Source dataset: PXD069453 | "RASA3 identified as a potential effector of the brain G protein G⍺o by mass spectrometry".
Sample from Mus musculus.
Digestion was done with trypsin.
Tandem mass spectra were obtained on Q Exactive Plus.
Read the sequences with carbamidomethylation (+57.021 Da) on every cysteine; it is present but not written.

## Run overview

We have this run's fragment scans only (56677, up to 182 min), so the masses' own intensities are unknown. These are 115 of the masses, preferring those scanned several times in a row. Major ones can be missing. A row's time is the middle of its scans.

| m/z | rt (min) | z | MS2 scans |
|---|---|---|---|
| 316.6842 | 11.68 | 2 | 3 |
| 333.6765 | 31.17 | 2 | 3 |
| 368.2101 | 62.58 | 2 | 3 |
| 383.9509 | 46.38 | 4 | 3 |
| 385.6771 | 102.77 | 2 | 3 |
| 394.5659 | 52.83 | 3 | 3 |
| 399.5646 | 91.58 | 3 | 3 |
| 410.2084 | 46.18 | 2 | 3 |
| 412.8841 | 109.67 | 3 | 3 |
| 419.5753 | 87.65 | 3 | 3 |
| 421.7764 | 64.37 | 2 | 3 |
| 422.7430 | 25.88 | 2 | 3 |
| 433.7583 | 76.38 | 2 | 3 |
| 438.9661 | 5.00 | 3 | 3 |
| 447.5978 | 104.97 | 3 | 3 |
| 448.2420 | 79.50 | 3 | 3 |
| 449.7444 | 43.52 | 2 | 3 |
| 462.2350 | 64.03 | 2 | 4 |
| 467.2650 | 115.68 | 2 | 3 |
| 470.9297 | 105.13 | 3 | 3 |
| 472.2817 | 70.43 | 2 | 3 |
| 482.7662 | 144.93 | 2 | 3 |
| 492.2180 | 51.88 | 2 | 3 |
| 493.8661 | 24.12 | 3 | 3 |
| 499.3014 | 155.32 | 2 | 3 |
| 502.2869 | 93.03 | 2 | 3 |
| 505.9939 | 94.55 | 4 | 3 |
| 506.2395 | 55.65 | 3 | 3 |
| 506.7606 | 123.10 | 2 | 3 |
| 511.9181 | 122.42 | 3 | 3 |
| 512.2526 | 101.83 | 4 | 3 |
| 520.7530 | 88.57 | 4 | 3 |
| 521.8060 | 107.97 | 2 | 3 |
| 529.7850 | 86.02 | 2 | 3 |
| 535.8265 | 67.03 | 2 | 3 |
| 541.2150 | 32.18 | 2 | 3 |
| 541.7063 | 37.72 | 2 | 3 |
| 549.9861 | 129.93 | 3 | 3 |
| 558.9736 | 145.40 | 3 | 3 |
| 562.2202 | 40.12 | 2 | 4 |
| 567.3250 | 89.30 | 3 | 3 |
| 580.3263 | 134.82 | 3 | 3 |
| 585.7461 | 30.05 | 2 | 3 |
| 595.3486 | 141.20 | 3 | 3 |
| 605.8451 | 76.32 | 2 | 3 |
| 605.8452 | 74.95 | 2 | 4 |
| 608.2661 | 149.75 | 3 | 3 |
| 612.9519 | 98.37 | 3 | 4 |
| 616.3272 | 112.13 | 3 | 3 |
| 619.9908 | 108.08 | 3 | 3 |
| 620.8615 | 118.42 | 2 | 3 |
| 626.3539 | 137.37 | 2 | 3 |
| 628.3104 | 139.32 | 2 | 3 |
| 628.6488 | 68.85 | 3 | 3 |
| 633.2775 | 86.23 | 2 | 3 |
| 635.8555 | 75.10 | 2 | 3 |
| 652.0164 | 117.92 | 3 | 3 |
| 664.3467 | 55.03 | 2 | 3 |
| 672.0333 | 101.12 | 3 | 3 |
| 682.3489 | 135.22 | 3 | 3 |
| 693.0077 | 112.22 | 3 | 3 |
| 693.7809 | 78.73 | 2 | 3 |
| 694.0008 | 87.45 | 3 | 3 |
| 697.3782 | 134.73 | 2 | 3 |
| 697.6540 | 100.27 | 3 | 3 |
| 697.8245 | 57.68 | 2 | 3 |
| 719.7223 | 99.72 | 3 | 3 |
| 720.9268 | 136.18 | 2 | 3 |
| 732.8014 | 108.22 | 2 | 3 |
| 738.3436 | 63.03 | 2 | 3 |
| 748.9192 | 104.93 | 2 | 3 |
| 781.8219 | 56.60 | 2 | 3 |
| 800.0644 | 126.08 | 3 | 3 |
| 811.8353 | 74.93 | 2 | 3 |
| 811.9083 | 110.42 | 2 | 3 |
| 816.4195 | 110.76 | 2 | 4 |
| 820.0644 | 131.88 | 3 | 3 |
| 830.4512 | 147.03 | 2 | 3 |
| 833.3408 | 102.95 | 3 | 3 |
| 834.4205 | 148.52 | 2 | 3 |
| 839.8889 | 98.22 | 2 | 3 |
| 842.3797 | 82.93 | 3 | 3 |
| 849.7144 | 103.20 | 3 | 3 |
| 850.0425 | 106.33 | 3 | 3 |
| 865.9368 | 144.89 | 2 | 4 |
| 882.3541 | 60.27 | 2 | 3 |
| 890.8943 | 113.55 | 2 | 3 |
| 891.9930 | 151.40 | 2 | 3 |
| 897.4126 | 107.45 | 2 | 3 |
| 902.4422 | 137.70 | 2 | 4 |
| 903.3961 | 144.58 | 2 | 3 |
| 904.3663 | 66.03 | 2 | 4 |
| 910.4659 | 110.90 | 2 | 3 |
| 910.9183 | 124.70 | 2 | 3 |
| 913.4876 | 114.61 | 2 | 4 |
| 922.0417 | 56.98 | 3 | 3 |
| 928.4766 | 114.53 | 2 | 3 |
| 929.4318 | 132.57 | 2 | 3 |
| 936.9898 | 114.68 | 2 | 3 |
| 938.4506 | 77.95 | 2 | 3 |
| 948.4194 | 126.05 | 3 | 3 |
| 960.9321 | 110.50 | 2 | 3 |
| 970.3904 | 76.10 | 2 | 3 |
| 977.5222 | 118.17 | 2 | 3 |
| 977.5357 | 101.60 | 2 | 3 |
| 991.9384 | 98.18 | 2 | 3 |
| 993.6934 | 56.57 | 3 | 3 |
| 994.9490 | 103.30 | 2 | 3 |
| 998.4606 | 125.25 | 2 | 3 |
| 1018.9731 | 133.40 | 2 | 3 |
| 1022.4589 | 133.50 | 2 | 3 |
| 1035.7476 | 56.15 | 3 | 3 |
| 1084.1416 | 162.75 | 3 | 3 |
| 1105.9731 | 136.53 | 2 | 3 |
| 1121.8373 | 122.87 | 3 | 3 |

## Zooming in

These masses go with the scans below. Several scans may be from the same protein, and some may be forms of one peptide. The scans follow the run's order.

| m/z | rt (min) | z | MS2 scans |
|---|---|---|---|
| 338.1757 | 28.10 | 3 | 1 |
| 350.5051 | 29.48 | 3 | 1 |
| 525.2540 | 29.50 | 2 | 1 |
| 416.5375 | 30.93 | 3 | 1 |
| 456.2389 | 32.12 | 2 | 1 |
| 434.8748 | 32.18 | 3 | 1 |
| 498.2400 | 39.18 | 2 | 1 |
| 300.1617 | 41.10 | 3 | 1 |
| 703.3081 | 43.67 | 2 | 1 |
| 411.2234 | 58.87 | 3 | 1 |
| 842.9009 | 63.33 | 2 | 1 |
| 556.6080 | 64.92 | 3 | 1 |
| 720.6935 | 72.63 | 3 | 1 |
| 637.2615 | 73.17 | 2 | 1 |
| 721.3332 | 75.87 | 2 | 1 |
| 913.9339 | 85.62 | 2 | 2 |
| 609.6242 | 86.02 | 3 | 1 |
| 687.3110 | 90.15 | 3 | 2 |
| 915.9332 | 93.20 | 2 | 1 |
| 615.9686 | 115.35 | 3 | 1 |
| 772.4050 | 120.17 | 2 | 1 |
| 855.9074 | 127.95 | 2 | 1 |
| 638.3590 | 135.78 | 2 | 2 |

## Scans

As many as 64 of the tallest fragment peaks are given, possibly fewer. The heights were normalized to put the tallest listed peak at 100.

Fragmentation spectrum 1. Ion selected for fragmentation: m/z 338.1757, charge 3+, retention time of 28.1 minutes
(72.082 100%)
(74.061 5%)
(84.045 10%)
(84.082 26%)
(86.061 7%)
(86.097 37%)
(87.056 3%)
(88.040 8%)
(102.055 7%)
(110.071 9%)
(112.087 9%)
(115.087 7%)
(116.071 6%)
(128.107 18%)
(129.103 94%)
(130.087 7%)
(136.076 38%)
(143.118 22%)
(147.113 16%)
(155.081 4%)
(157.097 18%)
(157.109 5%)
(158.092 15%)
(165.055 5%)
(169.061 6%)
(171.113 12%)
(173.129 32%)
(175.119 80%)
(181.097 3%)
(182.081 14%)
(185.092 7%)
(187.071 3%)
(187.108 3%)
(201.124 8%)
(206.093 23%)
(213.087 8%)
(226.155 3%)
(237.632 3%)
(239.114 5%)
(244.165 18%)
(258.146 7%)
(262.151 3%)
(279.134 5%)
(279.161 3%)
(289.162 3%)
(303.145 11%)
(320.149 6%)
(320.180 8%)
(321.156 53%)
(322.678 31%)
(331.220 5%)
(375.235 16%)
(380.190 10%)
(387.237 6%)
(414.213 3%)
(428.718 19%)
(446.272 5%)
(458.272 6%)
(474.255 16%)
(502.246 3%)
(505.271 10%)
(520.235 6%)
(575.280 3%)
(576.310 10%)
Best hit: GVPDSPERR, near certain
From: Glutamate decarboxylase 1 (Gad1, P48318)
Interpreted peaks: 175.119 = y1 +R, 331.220 = y2 +R, 279.161 = y4^2 +PE, 322.678 = y5^2 +S, 380.190 = y6^2 +D, 428.718 = y7^2 +P, 157.097 = b2 +GV, 157.109 = y1-H2O, 158.092 = y1-NH3, 129.103 = a2, 226.155 = a3, 72.082 = imm. V, 84.045 = imm. E-H2O, 88.040 = imm. D, 102.055 = imm. E, 112.087 = imm. R-NH3

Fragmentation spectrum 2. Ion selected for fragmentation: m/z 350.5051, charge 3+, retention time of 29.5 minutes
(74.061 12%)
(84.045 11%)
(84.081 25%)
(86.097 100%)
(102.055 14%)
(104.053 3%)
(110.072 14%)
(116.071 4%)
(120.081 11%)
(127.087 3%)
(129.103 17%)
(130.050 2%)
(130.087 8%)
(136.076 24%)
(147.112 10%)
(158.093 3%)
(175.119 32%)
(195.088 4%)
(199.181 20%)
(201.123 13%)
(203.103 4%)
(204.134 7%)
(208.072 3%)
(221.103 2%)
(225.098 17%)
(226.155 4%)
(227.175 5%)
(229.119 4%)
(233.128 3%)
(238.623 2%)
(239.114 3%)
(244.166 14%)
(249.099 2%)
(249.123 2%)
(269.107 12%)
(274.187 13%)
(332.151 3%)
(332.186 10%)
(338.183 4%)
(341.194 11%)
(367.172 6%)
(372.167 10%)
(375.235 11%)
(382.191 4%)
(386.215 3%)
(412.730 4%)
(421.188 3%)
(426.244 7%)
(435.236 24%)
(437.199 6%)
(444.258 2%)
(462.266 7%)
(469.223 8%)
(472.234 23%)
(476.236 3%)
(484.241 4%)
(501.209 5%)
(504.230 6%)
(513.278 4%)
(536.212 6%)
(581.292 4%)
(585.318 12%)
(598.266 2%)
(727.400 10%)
Best hit: SHFESSTVR, near certain
From: Band 4.1-like protein 3 (Epb41l3, Q9WV92)
Interpreted peaks: 175.119 = y1 +R, 274.187 = y2 +V, 375.235 = y3 +T, 462.266 = y4 +S, 225.098 = b2 +SH, 372.167 = b3 +F, 501.209 = b4 +E, 158.093 = y1-NH3, 444.258 = y4-H2O, 74.061 = imm. T, 84.045 = imm. E-H2O, 102.055 = imm. E, 110.072 = imm. H, 120.081 = imm. F

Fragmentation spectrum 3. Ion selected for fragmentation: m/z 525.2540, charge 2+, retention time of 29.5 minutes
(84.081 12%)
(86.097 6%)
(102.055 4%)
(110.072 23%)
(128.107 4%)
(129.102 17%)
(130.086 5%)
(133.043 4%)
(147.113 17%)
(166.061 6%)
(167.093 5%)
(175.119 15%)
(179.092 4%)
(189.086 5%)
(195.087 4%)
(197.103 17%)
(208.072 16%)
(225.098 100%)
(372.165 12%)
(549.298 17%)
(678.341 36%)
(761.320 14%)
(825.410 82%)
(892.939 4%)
The same neutral mass as scan 2, in a different charge state and at about the same time. Shared peaks include scan 2's b2, b3 and y1.
Best hit: SHFESSTVR, near certain
From: Band 4.1-like protein 3 (Epb41l3, Q9WV92)
Interpreted peaks: 175.119 = y1 +R, 549.298 = y5, 678.341 = y6 +E, 825.410 = y7 +F, 225.098 = b2 +SH, 372.165 = b3 +F, 197.103 = a2, 189.086 = internal-ST, 102.055 = imm. E, 110.072 = imm. H

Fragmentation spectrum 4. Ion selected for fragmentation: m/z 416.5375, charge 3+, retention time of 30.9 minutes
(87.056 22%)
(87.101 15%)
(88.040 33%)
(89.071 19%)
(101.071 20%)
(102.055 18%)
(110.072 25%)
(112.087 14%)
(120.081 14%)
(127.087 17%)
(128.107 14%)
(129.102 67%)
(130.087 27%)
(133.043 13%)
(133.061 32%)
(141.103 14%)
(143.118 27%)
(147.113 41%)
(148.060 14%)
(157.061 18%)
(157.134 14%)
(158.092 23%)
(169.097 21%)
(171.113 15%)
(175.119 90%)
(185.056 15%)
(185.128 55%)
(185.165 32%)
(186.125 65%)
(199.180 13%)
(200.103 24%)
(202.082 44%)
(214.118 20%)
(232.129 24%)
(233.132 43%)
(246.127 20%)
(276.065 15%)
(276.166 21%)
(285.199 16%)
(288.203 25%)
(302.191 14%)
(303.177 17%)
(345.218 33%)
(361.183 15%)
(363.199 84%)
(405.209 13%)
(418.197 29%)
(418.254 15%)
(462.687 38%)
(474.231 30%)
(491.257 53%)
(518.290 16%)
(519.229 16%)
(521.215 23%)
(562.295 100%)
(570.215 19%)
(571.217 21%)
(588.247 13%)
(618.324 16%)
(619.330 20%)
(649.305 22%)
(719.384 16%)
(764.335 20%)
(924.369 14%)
Best hit: SNVNDGVAQSTR, near certain
From: Triosephosphate isomerase (Tpi1, P17751)
Interpreted peaks: 175.119 = y1 +R, 276.166 = y2 +T, 363.199 = y3 +S, 491.257 = y4 +Q, 562.295 = y5 +A, 474.231 = y9^2, 202.082 = b2 +SN, 158.092 = y1-NH3, 185.056 = b2-NH3, 570.215 = b6-NH3, 87.056 = imm. N, 88.040 = imm. D, 101.071 = imm. Q, 112.087 = imm. R-NH3

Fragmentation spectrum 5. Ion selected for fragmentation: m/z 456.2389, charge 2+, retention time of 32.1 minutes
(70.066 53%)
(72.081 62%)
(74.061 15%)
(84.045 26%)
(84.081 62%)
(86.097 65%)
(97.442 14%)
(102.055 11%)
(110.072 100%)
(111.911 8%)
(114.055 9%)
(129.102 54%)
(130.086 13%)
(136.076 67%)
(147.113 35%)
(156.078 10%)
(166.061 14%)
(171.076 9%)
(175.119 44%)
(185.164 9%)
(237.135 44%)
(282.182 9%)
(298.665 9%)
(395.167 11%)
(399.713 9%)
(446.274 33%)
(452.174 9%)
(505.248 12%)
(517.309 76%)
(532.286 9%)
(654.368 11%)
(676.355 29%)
Best hit: (+42.01)-AGSHAGTLR, near certain
From: Diphthine methyltransferase (Dph7, Q9CYU6)
Interpreted peaks: 175.119 = y1 +R, 446.274 = y4 +GTL, 517.309 = y5 +A, 654.368 = y6 +H, 399.713 = y8^2 +GS, 114.055 = b1 +(+42.01)-A, 171.076 = b2 +G, 395.167 = b4 +SH, 74.061 = imm. T, 86.097 = imm. L/I, 110.072 = imm. H

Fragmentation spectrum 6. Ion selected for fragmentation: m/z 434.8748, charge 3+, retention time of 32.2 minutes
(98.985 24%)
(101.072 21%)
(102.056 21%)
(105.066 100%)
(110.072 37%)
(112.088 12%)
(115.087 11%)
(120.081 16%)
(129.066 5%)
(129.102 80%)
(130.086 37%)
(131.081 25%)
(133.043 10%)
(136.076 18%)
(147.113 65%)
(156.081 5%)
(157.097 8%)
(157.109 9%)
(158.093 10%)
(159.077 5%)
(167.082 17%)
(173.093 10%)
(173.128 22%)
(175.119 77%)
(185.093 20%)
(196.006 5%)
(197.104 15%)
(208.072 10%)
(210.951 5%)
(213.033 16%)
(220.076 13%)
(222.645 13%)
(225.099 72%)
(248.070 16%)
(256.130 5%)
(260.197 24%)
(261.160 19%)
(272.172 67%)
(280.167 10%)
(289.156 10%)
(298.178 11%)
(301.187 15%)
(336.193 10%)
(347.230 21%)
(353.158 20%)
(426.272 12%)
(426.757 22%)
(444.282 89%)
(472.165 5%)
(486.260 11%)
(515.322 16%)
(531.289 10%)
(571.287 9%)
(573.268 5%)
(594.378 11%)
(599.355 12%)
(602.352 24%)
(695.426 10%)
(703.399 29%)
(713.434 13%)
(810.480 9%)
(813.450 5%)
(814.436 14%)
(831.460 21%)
Best hit: SCSHQTSAPSLK, near certain
From: Ras-related GTP-binding protein C (Rragc, Q99K70)
Interpreted peaks: 147.113 = y1 +K, 260.197 = y2 +L, 347.230 = y3 +S, 444.282 = y4 +P, 222.645 = y4^2, 515.322 = y5 +A, 602.352 = y6 +S, 703.399 = y7 +T, 831.460 = y8 +Q, 248.070 = b2 +SC, 472.165 = b4 +SH, 129.102 = y1-H2O, 130.086 = y1-NH3, 426.272 = y4-H2O, 813.450 = y8-H2O, 814.436 = y8-NH3, 220.076 = a2, 256.130 = internal-SAP, 280.167 = internal-PSL-H2O, 298.178 = internal-PSL, 353.158 = internal-SHQ, 101.072 = imm. Q, 110.072 = imm. H, 133.043 = imm. C(cam)

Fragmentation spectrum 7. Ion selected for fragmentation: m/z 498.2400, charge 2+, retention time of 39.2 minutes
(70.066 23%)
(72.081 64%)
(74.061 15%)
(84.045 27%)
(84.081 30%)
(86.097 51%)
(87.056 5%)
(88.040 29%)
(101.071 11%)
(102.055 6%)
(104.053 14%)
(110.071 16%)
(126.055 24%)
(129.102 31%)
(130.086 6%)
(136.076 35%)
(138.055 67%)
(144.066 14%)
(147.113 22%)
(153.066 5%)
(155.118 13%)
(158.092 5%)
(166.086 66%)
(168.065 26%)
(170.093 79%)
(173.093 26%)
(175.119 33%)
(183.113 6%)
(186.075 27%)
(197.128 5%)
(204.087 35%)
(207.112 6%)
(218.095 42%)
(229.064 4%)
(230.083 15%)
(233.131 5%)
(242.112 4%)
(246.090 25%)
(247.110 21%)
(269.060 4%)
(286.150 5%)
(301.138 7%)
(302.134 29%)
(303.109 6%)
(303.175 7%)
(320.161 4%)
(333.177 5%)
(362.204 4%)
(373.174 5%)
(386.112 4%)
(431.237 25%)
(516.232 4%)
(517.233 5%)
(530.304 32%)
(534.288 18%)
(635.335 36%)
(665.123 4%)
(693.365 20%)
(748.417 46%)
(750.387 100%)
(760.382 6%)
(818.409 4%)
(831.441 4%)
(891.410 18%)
Best hit: NMGYVQQR, near certain
From: Mitotic checkpoint protein BUB3 (Bub3, Q9WVA3)
Interpreted peaks: 175.119 = y1 +R, 303.175 = y2 +Q, 431.237 = y3 +Q, 530.304 = y4 +V, 693.365 = y5 +Y, 750.387 = y6 +G, 246.090 = b2 +NM, 303.109 = b3 +G, 158.092 = y1-NH3, 286.150 = y2-NH3, 229.064 = b2-NH3, 87.056 = a1, 218.095 = a2, 320.161 = internal-GYV, 72.081 = imm. V, 84.045 = imm. Q-NH3, 101.071 = imm. Q, 104.053 = imm. M, 136.076 = imm. Y

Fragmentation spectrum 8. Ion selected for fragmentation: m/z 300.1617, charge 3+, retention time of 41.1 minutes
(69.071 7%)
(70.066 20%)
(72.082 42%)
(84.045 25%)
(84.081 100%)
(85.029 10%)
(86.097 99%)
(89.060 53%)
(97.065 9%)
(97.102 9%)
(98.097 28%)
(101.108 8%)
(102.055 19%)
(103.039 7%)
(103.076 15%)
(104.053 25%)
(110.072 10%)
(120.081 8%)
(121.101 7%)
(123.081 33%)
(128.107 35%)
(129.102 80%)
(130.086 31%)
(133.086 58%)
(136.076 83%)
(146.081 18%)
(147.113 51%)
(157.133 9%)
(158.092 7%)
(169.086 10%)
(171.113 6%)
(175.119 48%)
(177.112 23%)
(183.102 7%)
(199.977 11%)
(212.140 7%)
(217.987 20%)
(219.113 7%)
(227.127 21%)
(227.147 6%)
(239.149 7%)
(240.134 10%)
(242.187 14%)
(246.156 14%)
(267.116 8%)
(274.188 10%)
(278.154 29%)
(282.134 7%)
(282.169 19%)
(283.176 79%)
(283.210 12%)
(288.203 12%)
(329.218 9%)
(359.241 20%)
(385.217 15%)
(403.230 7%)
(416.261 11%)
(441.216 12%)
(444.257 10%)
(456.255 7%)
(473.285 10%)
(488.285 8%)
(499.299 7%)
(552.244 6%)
Best hit: KLSEYMK, near certain
From: Protein RUFY3 (Rufy3, Q9D394)
Interpreted peaks: 147.113 = y1 +K, 278.154 = y2 +M, 441.216 = y3 +Y, 242.187 = b2 +KL, 329.218 = b3 +S, 129.102 = y1-H2O, 130.086 = y1-NH3, 552.244 = y4-H2O, 101.108 = a1, 84.045 = imm. E-H2O, 84.081 = imm. K-NH3, 86.097 = imm. L/I, 102.055 = imm. E, 104.053 = imm. M, 136.076 = imm. Y

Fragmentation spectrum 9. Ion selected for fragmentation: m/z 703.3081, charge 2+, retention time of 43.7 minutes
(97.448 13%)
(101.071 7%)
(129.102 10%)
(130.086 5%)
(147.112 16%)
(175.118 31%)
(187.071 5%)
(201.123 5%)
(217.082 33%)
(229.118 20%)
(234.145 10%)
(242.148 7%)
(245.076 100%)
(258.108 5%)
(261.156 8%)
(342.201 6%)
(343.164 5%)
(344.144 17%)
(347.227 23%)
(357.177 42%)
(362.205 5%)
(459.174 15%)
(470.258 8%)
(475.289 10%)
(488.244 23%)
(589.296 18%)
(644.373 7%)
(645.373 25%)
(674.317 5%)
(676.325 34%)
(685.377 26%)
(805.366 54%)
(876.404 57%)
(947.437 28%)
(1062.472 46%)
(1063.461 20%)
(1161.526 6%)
Best hit: DEVDAAESTPTDR, near certain
From: Band 4.1-like protein 3 (Epb41l3, Q9WV92)
Interpreted peaks: 175.118 = y1 +R, 488.244 = y4 +PTD, 589.296 = y5 +T, 676.325 = y6 +S, 805.366 = y7 +E, 876.404 = y8 +A, 947.437 = y9 +A, 1062.472 = y10 +D, 1161.526 = y11 +V, 245.076 = b2 +DE, 344.144 = b3 +V, 459.174 = b4 +D, 217.082 = a2, 187.071 = internal-DA, 201.123 = internal-EV-CO, 229.118 = internal-EV, 258.108 = internal-DAA, 357.177 = internal-VDAA

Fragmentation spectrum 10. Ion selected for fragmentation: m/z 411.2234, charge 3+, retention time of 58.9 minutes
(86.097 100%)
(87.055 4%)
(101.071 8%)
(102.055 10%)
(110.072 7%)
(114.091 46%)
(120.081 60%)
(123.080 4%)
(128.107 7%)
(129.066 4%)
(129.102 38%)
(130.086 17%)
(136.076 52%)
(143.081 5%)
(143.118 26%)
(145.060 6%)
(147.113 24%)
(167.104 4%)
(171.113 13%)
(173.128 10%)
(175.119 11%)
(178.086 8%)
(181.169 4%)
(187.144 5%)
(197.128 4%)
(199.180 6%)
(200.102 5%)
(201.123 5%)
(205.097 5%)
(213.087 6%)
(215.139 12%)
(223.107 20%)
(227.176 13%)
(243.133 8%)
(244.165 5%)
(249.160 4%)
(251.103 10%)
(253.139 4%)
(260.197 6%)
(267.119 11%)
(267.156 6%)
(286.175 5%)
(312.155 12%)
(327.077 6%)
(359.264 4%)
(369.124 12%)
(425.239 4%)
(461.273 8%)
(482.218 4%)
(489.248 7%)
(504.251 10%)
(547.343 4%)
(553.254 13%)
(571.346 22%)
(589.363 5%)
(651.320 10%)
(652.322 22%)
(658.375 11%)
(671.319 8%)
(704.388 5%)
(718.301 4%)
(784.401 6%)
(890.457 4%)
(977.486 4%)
Best hit: (+42.01)-VLSGEDKSNIK, near certain
From: Hemoglobin subunit alpha (Hba, P01942) (or a close relative)
Interpreted peaks: 147.113 = y1 +K, 260.197 = y2 +I, 461.273 = y4 +SN, 589.363 = y5 +K, 704.388 = y6 +D, 890.457 = y8 +GE, 977.486 = y9 +S, 489.248 = y9^2, 129.102 = y1-H2O, 130.086 = y1-NH3, 114.091 = a1, 227.176 = a2, 86.097 = imm. L/I, 87.055 = imm. N, 102.055 = imm. E

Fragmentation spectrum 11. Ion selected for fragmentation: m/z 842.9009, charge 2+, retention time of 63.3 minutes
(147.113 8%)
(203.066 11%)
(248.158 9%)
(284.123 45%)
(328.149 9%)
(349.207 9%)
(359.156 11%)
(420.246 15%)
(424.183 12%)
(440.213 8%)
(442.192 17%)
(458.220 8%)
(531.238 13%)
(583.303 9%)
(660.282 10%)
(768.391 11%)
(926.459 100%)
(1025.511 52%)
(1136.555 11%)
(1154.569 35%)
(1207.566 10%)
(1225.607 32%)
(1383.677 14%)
Best hit: DSVSAAEVGTGQYATTK, near certain
From: Band 4.1-like protein 3 (Epb41l3, Q9WV92)
Interpreted peaks: 147.113 = y1 +K, 248.158 = y2 +T, 349.207 = y3 +T, 420.246 = y4 +A, 583.303 = y5 +Y, 768.391 = y7 +GQ, 926.459 = y9 +GT, 1025.511 = y10 +V, 1154.569 = y11 +E, 1225.607 = y12 +A, 1383.677 = y14 +SA, 203.066 = b2 +DS, 531.238 = b6, 660.282 = b7 +E, 1136.555 = y11-H2O, 284.123 = b3-H2O, 442.192 = b5-H2O, 359.156 = internal-SAAE

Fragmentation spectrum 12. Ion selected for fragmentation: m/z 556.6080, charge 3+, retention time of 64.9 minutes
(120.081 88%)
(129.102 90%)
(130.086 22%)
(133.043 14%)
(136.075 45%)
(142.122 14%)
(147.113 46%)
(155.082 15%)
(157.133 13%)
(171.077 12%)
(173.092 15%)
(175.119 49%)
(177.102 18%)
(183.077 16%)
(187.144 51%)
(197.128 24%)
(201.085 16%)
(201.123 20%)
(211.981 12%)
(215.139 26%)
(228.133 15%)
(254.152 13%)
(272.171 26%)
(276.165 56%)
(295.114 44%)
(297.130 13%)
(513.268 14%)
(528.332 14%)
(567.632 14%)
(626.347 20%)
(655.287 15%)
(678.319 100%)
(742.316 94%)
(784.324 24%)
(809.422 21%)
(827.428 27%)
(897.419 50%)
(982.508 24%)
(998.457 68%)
Best hit: KPEGTINSVGFM(+15.99)DTR, very likely
From: Signal-induced proliferation-associated 1-like protein 1 (Sipa1l1, Q8C0T5)
Interpreted peaks: 175.119 = y1 +R, 276.165 = y2 +T, 742.316 = y6, 513.268 = b5, 626.347 = b6 +I, 827.428 = b8 +NS, 678.319 = y6-CH4SO, 809.422 = b8-H2O, 120.081 = imm. F

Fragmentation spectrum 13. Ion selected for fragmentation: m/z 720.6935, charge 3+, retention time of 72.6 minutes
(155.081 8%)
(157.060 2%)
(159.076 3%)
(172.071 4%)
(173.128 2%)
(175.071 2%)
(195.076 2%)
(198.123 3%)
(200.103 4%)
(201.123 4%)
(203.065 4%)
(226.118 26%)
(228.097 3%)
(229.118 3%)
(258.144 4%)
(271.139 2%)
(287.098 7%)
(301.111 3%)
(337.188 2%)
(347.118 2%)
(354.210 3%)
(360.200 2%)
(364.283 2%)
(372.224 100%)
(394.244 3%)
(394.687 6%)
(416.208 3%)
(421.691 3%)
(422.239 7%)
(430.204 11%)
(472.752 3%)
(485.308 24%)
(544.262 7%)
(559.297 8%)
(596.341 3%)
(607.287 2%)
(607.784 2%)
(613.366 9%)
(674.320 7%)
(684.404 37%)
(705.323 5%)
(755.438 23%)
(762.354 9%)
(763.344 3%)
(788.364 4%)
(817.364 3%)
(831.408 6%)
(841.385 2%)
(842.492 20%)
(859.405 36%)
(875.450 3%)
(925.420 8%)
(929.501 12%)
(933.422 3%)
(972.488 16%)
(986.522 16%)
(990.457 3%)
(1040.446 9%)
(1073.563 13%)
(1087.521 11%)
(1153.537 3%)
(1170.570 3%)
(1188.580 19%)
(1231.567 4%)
Best hit: PGPGLHDNAIDSGSSAAQLPQK, near certain
From: Syndecan-3 (Sdc3, Q64519)
Interpreted peaks: 372.224 = y3 +PQK, 485.308 = y4 +L, 613.366 = y5 +Q, 684.404 = y6 +A, 755.438 = y7 +A, 929.501 = y9 +SS, 986.522 = y10 +G, 1073.563 = y11 +S, 1188.580 = y12 +D, 155.081 = b2 +PG, 422.239 = b5 +PGL, 559.297 = b6 +H, 674.320 = b7 +D, 788.364 = b8 +N, 394.687 = b8^2, 859.405 = b9 +A, 430.204 = b9^2, 972.488 = b10 +I, 1087.521 = b11 +D, 544.262 = b11^2, 1231.567 = b13 +SG, 258.144 = y2-NH3, 354.210 = y3-H2O, 596.341 = y5-NH3, 1170.570 = y12-H2O, 841.385 = b9-H2O, 421.691 = b9-NH3^2, 607.287 = b13-H2O^2, 394.244 = a5, 831.408 = a9, 157.060 = internal-SS-H2O, 159.076 = internal-SA, 175.071 = internal-SS, 198.123 = internal-PQ-CO, 200.103 = internal-AQ, 201.123 = internal-ID-CO, 203.065 = internal-DS, 226.118 = internal-PQ, 229.118 = internal-ID, 271.139 = internal-AAQ, 301.111 = internal-DNA, 347.118 = internal-DSGS, 607.784 = b13-H2O^2 M+1

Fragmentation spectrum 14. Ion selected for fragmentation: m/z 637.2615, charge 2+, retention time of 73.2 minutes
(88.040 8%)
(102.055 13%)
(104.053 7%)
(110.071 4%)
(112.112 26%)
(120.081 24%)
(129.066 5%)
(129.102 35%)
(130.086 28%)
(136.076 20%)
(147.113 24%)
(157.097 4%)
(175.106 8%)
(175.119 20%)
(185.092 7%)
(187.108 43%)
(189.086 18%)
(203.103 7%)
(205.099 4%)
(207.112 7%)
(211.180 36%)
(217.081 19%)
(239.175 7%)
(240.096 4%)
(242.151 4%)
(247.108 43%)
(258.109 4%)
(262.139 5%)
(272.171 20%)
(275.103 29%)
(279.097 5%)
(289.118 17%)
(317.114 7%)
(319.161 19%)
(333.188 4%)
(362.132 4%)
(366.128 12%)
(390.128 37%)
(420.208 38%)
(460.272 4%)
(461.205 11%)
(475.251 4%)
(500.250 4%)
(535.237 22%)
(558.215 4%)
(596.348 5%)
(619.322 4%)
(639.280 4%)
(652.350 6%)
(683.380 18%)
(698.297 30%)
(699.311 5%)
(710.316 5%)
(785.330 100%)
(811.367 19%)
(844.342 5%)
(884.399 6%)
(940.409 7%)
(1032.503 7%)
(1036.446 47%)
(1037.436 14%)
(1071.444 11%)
Best hit: (-17.03)-QYDVSYDTGDK, near certain
From: Glutamate decarboxylase 1 (Gad1, P48318)
Interpreted peaks: 147.113 = y1 +K, 262.139 = y2 +D, 319.161 = y3 +G, 420.208 = y4 +T, 535.237 = y5 +D, 698.297 = y6 +Y, 785.330 = y7 +S, 884.399 = y8 +V, 275.103 = b2 +(-17.03)-QY, 390.128 = b3 +D, 129.102 = y1-H2O, 130.086 = y1-NH3, 558.215 = b5-H2O, 247.108 = a2, 362.132 = a3, 187.108 = internal-VS, 189.086 = internal-DT-CO, 217.081 = internal-DT, 279.097 = internal-YD, 366.128 = internal-SYD, 88.040 = imm. D, 136.076 = imm. Y

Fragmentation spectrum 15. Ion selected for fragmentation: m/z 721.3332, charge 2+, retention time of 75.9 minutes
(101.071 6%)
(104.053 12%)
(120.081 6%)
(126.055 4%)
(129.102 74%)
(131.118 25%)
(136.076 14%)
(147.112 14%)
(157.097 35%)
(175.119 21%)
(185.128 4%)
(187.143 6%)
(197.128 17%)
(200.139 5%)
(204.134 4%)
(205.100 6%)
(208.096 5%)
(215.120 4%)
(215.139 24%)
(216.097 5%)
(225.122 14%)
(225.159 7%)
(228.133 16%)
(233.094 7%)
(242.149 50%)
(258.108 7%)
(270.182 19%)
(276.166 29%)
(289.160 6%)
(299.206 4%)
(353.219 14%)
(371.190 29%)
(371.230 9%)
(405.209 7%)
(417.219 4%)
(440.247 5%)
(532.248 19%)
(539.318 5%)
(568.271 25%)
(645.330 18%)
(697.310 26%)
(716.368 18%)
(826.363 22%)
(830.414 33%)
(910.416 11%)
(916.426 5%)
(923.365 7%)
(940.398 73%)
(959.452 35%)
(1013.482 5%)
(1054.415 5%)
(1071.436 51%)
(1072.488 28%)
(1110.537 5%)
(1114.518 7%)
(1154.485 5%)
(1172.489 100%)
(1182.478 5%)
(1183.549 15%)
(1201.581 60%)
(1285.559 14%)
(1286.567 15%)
Best hit: GVITMNEEYETR, near certain
From: Phosphatidylglycerophosphatase and protein-tyrosine phosphatase 1 (Ptpmt1, Q66GT5)
Interpreted peaks: 175.119 = y1 +R, 276.166 = y2 +T, 405.209 = y3 +E, 568.271 = y4 +Y, 697.310 = y5 +E, 826.363 = y6 +E, 940.398 = y7 +N, 1071.436 = y8 +M, 1172.489 = y9 +T, 1285.559 = y10 +I, 157.097 = b2 +GV, 270.182 = b3 +I, 371.230 = b4 +T, 923.365 = y7-NH3, 1054.415 = y8-NH3, 1154.485 = y9-H2O, 353.219 = b4-H2O, 129.102 = a2, 187.143 = internal-IT-CO, 197.128 = internal-IT-H2O, 205.100 = internal-TM-CO, 215.139 = internal-IT, 233.094 = internal-TM, 104.053 = imm. M, 136.076 = imm. Y, 1286.567 = y10 M+1

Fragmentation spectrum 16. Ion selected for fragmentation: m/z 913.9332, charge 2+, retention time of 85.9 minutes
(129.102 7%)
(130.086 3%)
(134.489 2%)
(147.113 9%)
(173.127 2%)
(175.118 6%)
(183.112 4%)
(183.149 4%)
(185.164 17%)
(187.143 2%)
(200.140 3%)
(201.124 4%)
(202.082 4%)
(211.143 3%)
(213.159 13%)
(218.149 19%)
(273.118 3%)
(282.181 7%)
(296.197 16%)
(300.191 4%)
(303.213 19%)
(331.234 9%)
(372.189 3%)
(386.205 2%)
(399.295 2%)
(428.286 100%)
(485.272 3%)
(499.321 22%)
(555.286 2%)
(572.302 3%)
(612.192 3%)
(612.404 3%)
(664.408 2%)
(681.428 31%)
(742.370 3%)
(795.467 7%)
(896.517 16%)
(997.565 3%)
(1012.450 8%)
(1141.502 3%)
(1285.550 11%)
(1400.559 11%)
Best hit: VTLLDGSEYGCDVDKR, very likely
From: Band 4.1-like protein 3 (Epb41l3, Q9WV92)
Interpreted peaks: 175.118 = y1 +R, 303.213 = y2 +K, 1012.450 = y8, 1141.502 = y9 +E, 1285.550 = y11 +GS, 1400.559 = y12 +D, 201.124 = b2 +VT, 183.112 = b2-H2O, 296.197 = b3-H2O, 173.127 = a2

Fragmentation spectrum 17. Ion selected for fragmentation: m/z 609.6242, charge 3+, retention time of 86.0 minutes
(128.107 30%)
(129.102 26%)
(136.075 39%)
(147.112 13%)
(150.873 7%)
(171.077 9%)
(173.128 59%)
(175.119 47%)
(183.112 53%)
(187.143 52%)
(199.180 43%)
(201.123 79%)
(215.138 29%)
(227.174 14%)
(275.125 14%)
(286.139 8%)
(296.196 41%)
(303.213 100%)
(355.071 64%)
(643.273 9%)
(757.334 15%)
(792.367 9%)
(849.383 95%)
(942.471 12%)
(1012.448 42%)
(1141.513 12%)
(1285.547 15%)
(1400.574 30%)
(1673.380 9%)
Same neutral mass as scan 16, at another charge and at about the same time. The peaks in common include that scan's b2, y1, y2, y8, y11 and y12.
Best hit: VTLLDGSEYGCDVDKR, near certain
From: Band 4.1-like protein 3 (Epb41l3, Q9WV92)
Interpreted peaks: 175.119 = y1 +R, 303.213 = y2 +K, 792.367 = y6, 849.383 = y7 +G, 1012.448 = y8 +Y, 1285.547 = y11 +GSE, 643.273 = y11^2, 1400.574 = y12 +D, 757.334 = y13^2 +L, 201.123 = b2 +VT, 183.112 = b2-H2O, 296.196 = b3-H2O, 173.128 = a2, 187.143 = internal-TL-CO, 199.180 = internal-LL-CO, 215.138 = internal-TL, 227.174 = internal-LL, 286.139 = internal-LDG, 136.075 = imm. Y

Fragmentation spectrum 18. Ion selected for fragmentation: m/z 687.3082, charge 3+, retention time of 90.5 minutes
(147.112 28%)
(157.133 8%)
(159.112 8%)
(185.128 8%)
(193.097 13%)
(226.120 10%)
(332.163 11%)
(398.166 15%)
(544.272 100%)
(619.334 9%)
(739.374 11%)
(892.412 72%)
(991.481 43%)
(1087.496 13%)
Best hit: ALM(+15.99)MESGTTMVGYQPQGDK, likely; or ALMM(+15.99)ESGTTMVGYQPQGDK, long shot; or ALMMESGTTM(+15.99)VGYQPQGDK, long shot
These differ only in where the modification sits.
From: Glutamate decarboxylase 1 (Gad1, P48318)
Interpreted peaks for the first candidate: 147.112 = y1 +K, 544.272 = y5, 892.412 = y8 +GYQ, 991.481 = y9 +V, 185.128 = b2 +AL, 332.163 = b3 +M(+15.99), 157.133 = a2, 226.120 = internal-QP, 398.166 = internal-PQGD

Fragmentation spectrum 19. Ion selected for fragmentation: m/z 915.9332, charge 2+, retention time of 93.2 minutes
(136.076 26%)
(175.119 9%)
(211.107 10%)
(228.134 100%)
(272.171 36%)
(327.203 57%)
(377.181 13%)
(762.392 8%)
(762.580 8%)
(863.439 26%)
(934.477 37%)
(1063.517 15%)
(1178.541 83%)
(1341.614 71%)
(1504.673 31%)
Best hit: INVYYN(+0.98)EATGGNYVPR, near certain
From: Tubulin beta-4A chain (Tubb4a, Q9D6F9)
Interpreted peaks: 175.119 = y1 +R, 272.171 = y2 +P, 762.392 = y7, 863.439 = y8 +T, 934.477 = y9 +A, 1063.517 = y10 +E, 1178.541 = y11 +N(+0.98), 1341.614 = y12 +Y, 1504.673 = y13 +Y, 228.134 = b2 +IN, 327.203 = b3 +V, 211.107 = b2-NH3, 377.181 = internal-NVY, 136.076 = imm. Y

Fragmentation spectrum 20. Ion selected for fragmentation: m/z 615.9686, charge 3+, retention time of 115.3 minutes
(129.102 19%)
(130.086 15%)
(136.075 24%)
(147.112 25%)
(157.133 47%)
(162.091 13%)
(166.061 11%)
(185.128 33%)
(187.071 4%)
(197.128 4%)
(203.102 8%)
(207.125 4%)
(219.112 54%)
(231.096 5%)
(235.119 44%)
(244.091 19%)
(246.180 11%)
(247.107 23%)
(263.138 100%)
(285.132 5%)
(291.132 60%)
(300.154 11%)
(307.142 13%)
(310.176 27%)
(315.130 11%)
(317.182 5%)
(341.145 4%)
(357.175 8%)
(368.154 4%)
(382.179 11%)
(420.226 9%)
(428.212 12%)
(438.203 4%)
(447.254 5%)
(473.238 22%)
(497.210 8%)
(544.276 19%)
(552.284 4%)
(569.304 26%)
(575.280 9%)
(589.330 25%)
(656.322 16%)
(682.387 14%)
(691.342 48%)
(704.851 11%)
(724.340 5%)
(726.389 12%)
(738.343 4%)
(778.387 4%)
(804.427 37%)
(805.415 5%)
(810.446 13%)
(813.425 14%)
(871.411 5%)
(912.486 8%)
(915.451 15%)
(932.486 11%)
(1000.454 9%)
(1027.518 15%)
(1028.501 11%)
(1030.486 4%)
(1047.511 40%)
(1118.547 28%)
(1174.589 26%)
Best hit: (+26.02)-TYFPHFDVSHGSAQVK, likely
From: Hemoglobin subunit alpha (Hba, P01942) (or a close relative), if the peptide is right
Interpreted peaks: 147.112 = y1 +K, 246.180 = y2 +V, 589.330 = y6, 726.389 = y7 +H, 813.425 = y8 +S, 912.486 = y9 +V, 1027.518 = y10 +D, 1174.589 = y11 +F, 656.322 = y12^2 +H, 704.851 = y13^2 +P, 778.387 = y14^2 +F, 291.132 = b2 +(+26.02)-TY, 438.203 = b3 +F, 129.102 = y1-H2O, 130.086 = y1-NH3, 263.138 = a2, 497.210 = internal-PHFD, 136.075 = imm. Y

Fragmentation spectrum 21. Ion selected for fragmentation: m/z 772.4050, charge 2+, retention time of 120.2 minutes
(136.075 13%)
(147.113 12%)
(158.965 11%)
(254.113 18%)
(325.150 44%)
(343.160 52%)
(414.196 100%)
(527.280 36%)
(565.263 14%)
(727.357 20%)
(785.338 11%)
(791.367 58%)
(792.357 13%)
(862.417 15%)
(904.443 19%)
Best hit: (+42.01)-AASAALILPESPSM(+15.99)K, near certain
From: COMM domain-containing protein 10 (Commd10, Q8JZY2)
Interpreted peaks: 147.113 = y1 +K, 565.263 = y5, 791.367 = y7 +PE, 904.443 = y8 +L, 343.160 = b4, 414.196 = b5 +A, 527.280 = b6 +L, 727.357 = y7-CH4SO, 254.113 = b3-H2O, 325.150 = b4-H2O

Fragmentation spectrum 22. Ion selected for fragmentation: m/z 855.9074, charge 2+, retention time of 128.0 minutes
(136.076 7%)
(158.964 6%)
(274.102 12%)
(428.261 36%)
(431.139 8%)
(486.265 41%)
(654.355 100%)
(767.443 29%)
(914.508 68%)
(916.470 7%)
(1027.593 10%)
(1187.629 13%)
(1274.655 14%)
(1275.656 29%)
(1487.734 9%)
Best hit: SGEYSCIFLPEPVGR, near certain
From: Basigin (Bsg, P18572)
Interpreted peaks: 428.261 = y4, 654.355 = y6 +PE, 767.443 = y7 +L, 914.508 = y8 +F, 1027.593 = y9 +I, 1187.629 = y10 +C, 1274.655 = y11 +S, 274.102 = b3 +SGE, 136.076 = imm. Y

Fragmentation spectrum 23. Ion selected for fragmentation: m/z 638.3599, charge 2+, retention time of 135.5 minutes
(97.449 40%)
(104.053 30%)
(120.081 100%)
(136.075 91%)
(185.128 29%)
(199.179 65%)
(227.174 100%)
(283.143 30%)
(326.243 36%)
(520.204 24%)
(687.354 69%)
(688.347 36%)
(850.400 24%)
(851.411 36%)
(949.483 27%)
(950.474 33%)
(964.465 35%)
Best hit: unidentified

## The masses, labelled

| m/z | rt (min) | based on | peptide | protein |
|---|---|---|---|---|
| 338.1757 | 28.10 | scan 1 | GVPDSPERR | Gad1 |
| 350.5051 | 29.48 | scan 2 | SHFESSTVR | Epb41l3 |
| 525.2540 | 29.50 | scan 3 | SHFESSTVR | Epb41l3 |
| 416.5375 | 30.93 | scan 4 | SNVNDGVAQSTR | Tpi1 |
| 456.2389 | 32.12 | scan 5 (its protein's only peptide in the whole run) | (+42.01)-AGSHAGTLR | Dph7 (rests on one peptide) |
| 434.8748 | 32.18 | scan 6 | SCSHQTSAPSLK | Rragc |
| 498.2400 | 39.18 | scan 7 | NMGYVQQR | Bub3 |
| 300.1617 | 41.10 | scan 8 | KLSEYMK | Rufy3 |
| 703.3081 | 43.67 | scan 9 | DEVDAAESTPTDR | Epb41l3 |
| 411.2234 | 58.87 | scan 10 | (+42.01)-VLSGEDKSNIK | Hba (or a close relative) |
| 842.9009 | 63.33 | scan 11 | DSVSAAEVGTGQYATTK | Epb41l3 |
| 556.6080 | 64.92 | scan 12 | KPEGTINSVGFM(+15.99)DTR | Sipa1l1 |
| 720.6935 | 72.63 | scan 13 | PGPGLHDNAIDSGSSAAQLPQK | Sdc3 |
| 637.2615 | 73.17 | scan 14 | (-17.03)-QYDVSYDTGDK | Gad1 |
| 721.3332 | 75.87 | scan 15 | GVITMNEEYETR | Ptpmt1 |
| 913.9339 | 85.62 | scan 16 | VTLLDGSEYGCDVDKR | Epb41l3 |
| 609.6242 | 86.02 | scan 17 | VTLLDGSEYGCDVDKR | Epb41l3 |
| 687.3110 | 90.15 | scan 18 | ALM(+15.99)MESGTTMVGYQPQGDK (site uncertain) | Gad1 |
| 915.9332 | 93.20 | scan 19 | INVYYN(+0.98)EATGGNYVPR | Tubb4a |
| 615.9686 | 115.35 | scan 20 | (+26.02)-TYFPHFDVSHGSAQVK (uncertain) | Hba (or a close relative), if the peptide is right |
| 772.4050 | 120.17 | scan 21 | (+42.01)-AASAALILPESPSM(+15.99)K | Commd10 |
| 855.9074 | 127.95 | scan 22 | SGEYSCIFLPEPVGR | Bsg |
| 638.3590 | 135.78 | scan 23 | unknown | - |

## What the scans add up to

- Scans 1, 14 and 18: 3 peptides of Glutamate decarboxylase 1 (Gad1, P48318). These scans cover residues 440-450, 523-531 and 543-561 of its 593 residues.
- Scans 2, 3, 9, 11, 16 and 17: 4 peptides of Band 4.1-like protein 3 (Epb41l3, Q9WV92). These scans cover residues 122-137, 467-483, 717-729 and 786-794 of its 929 residues.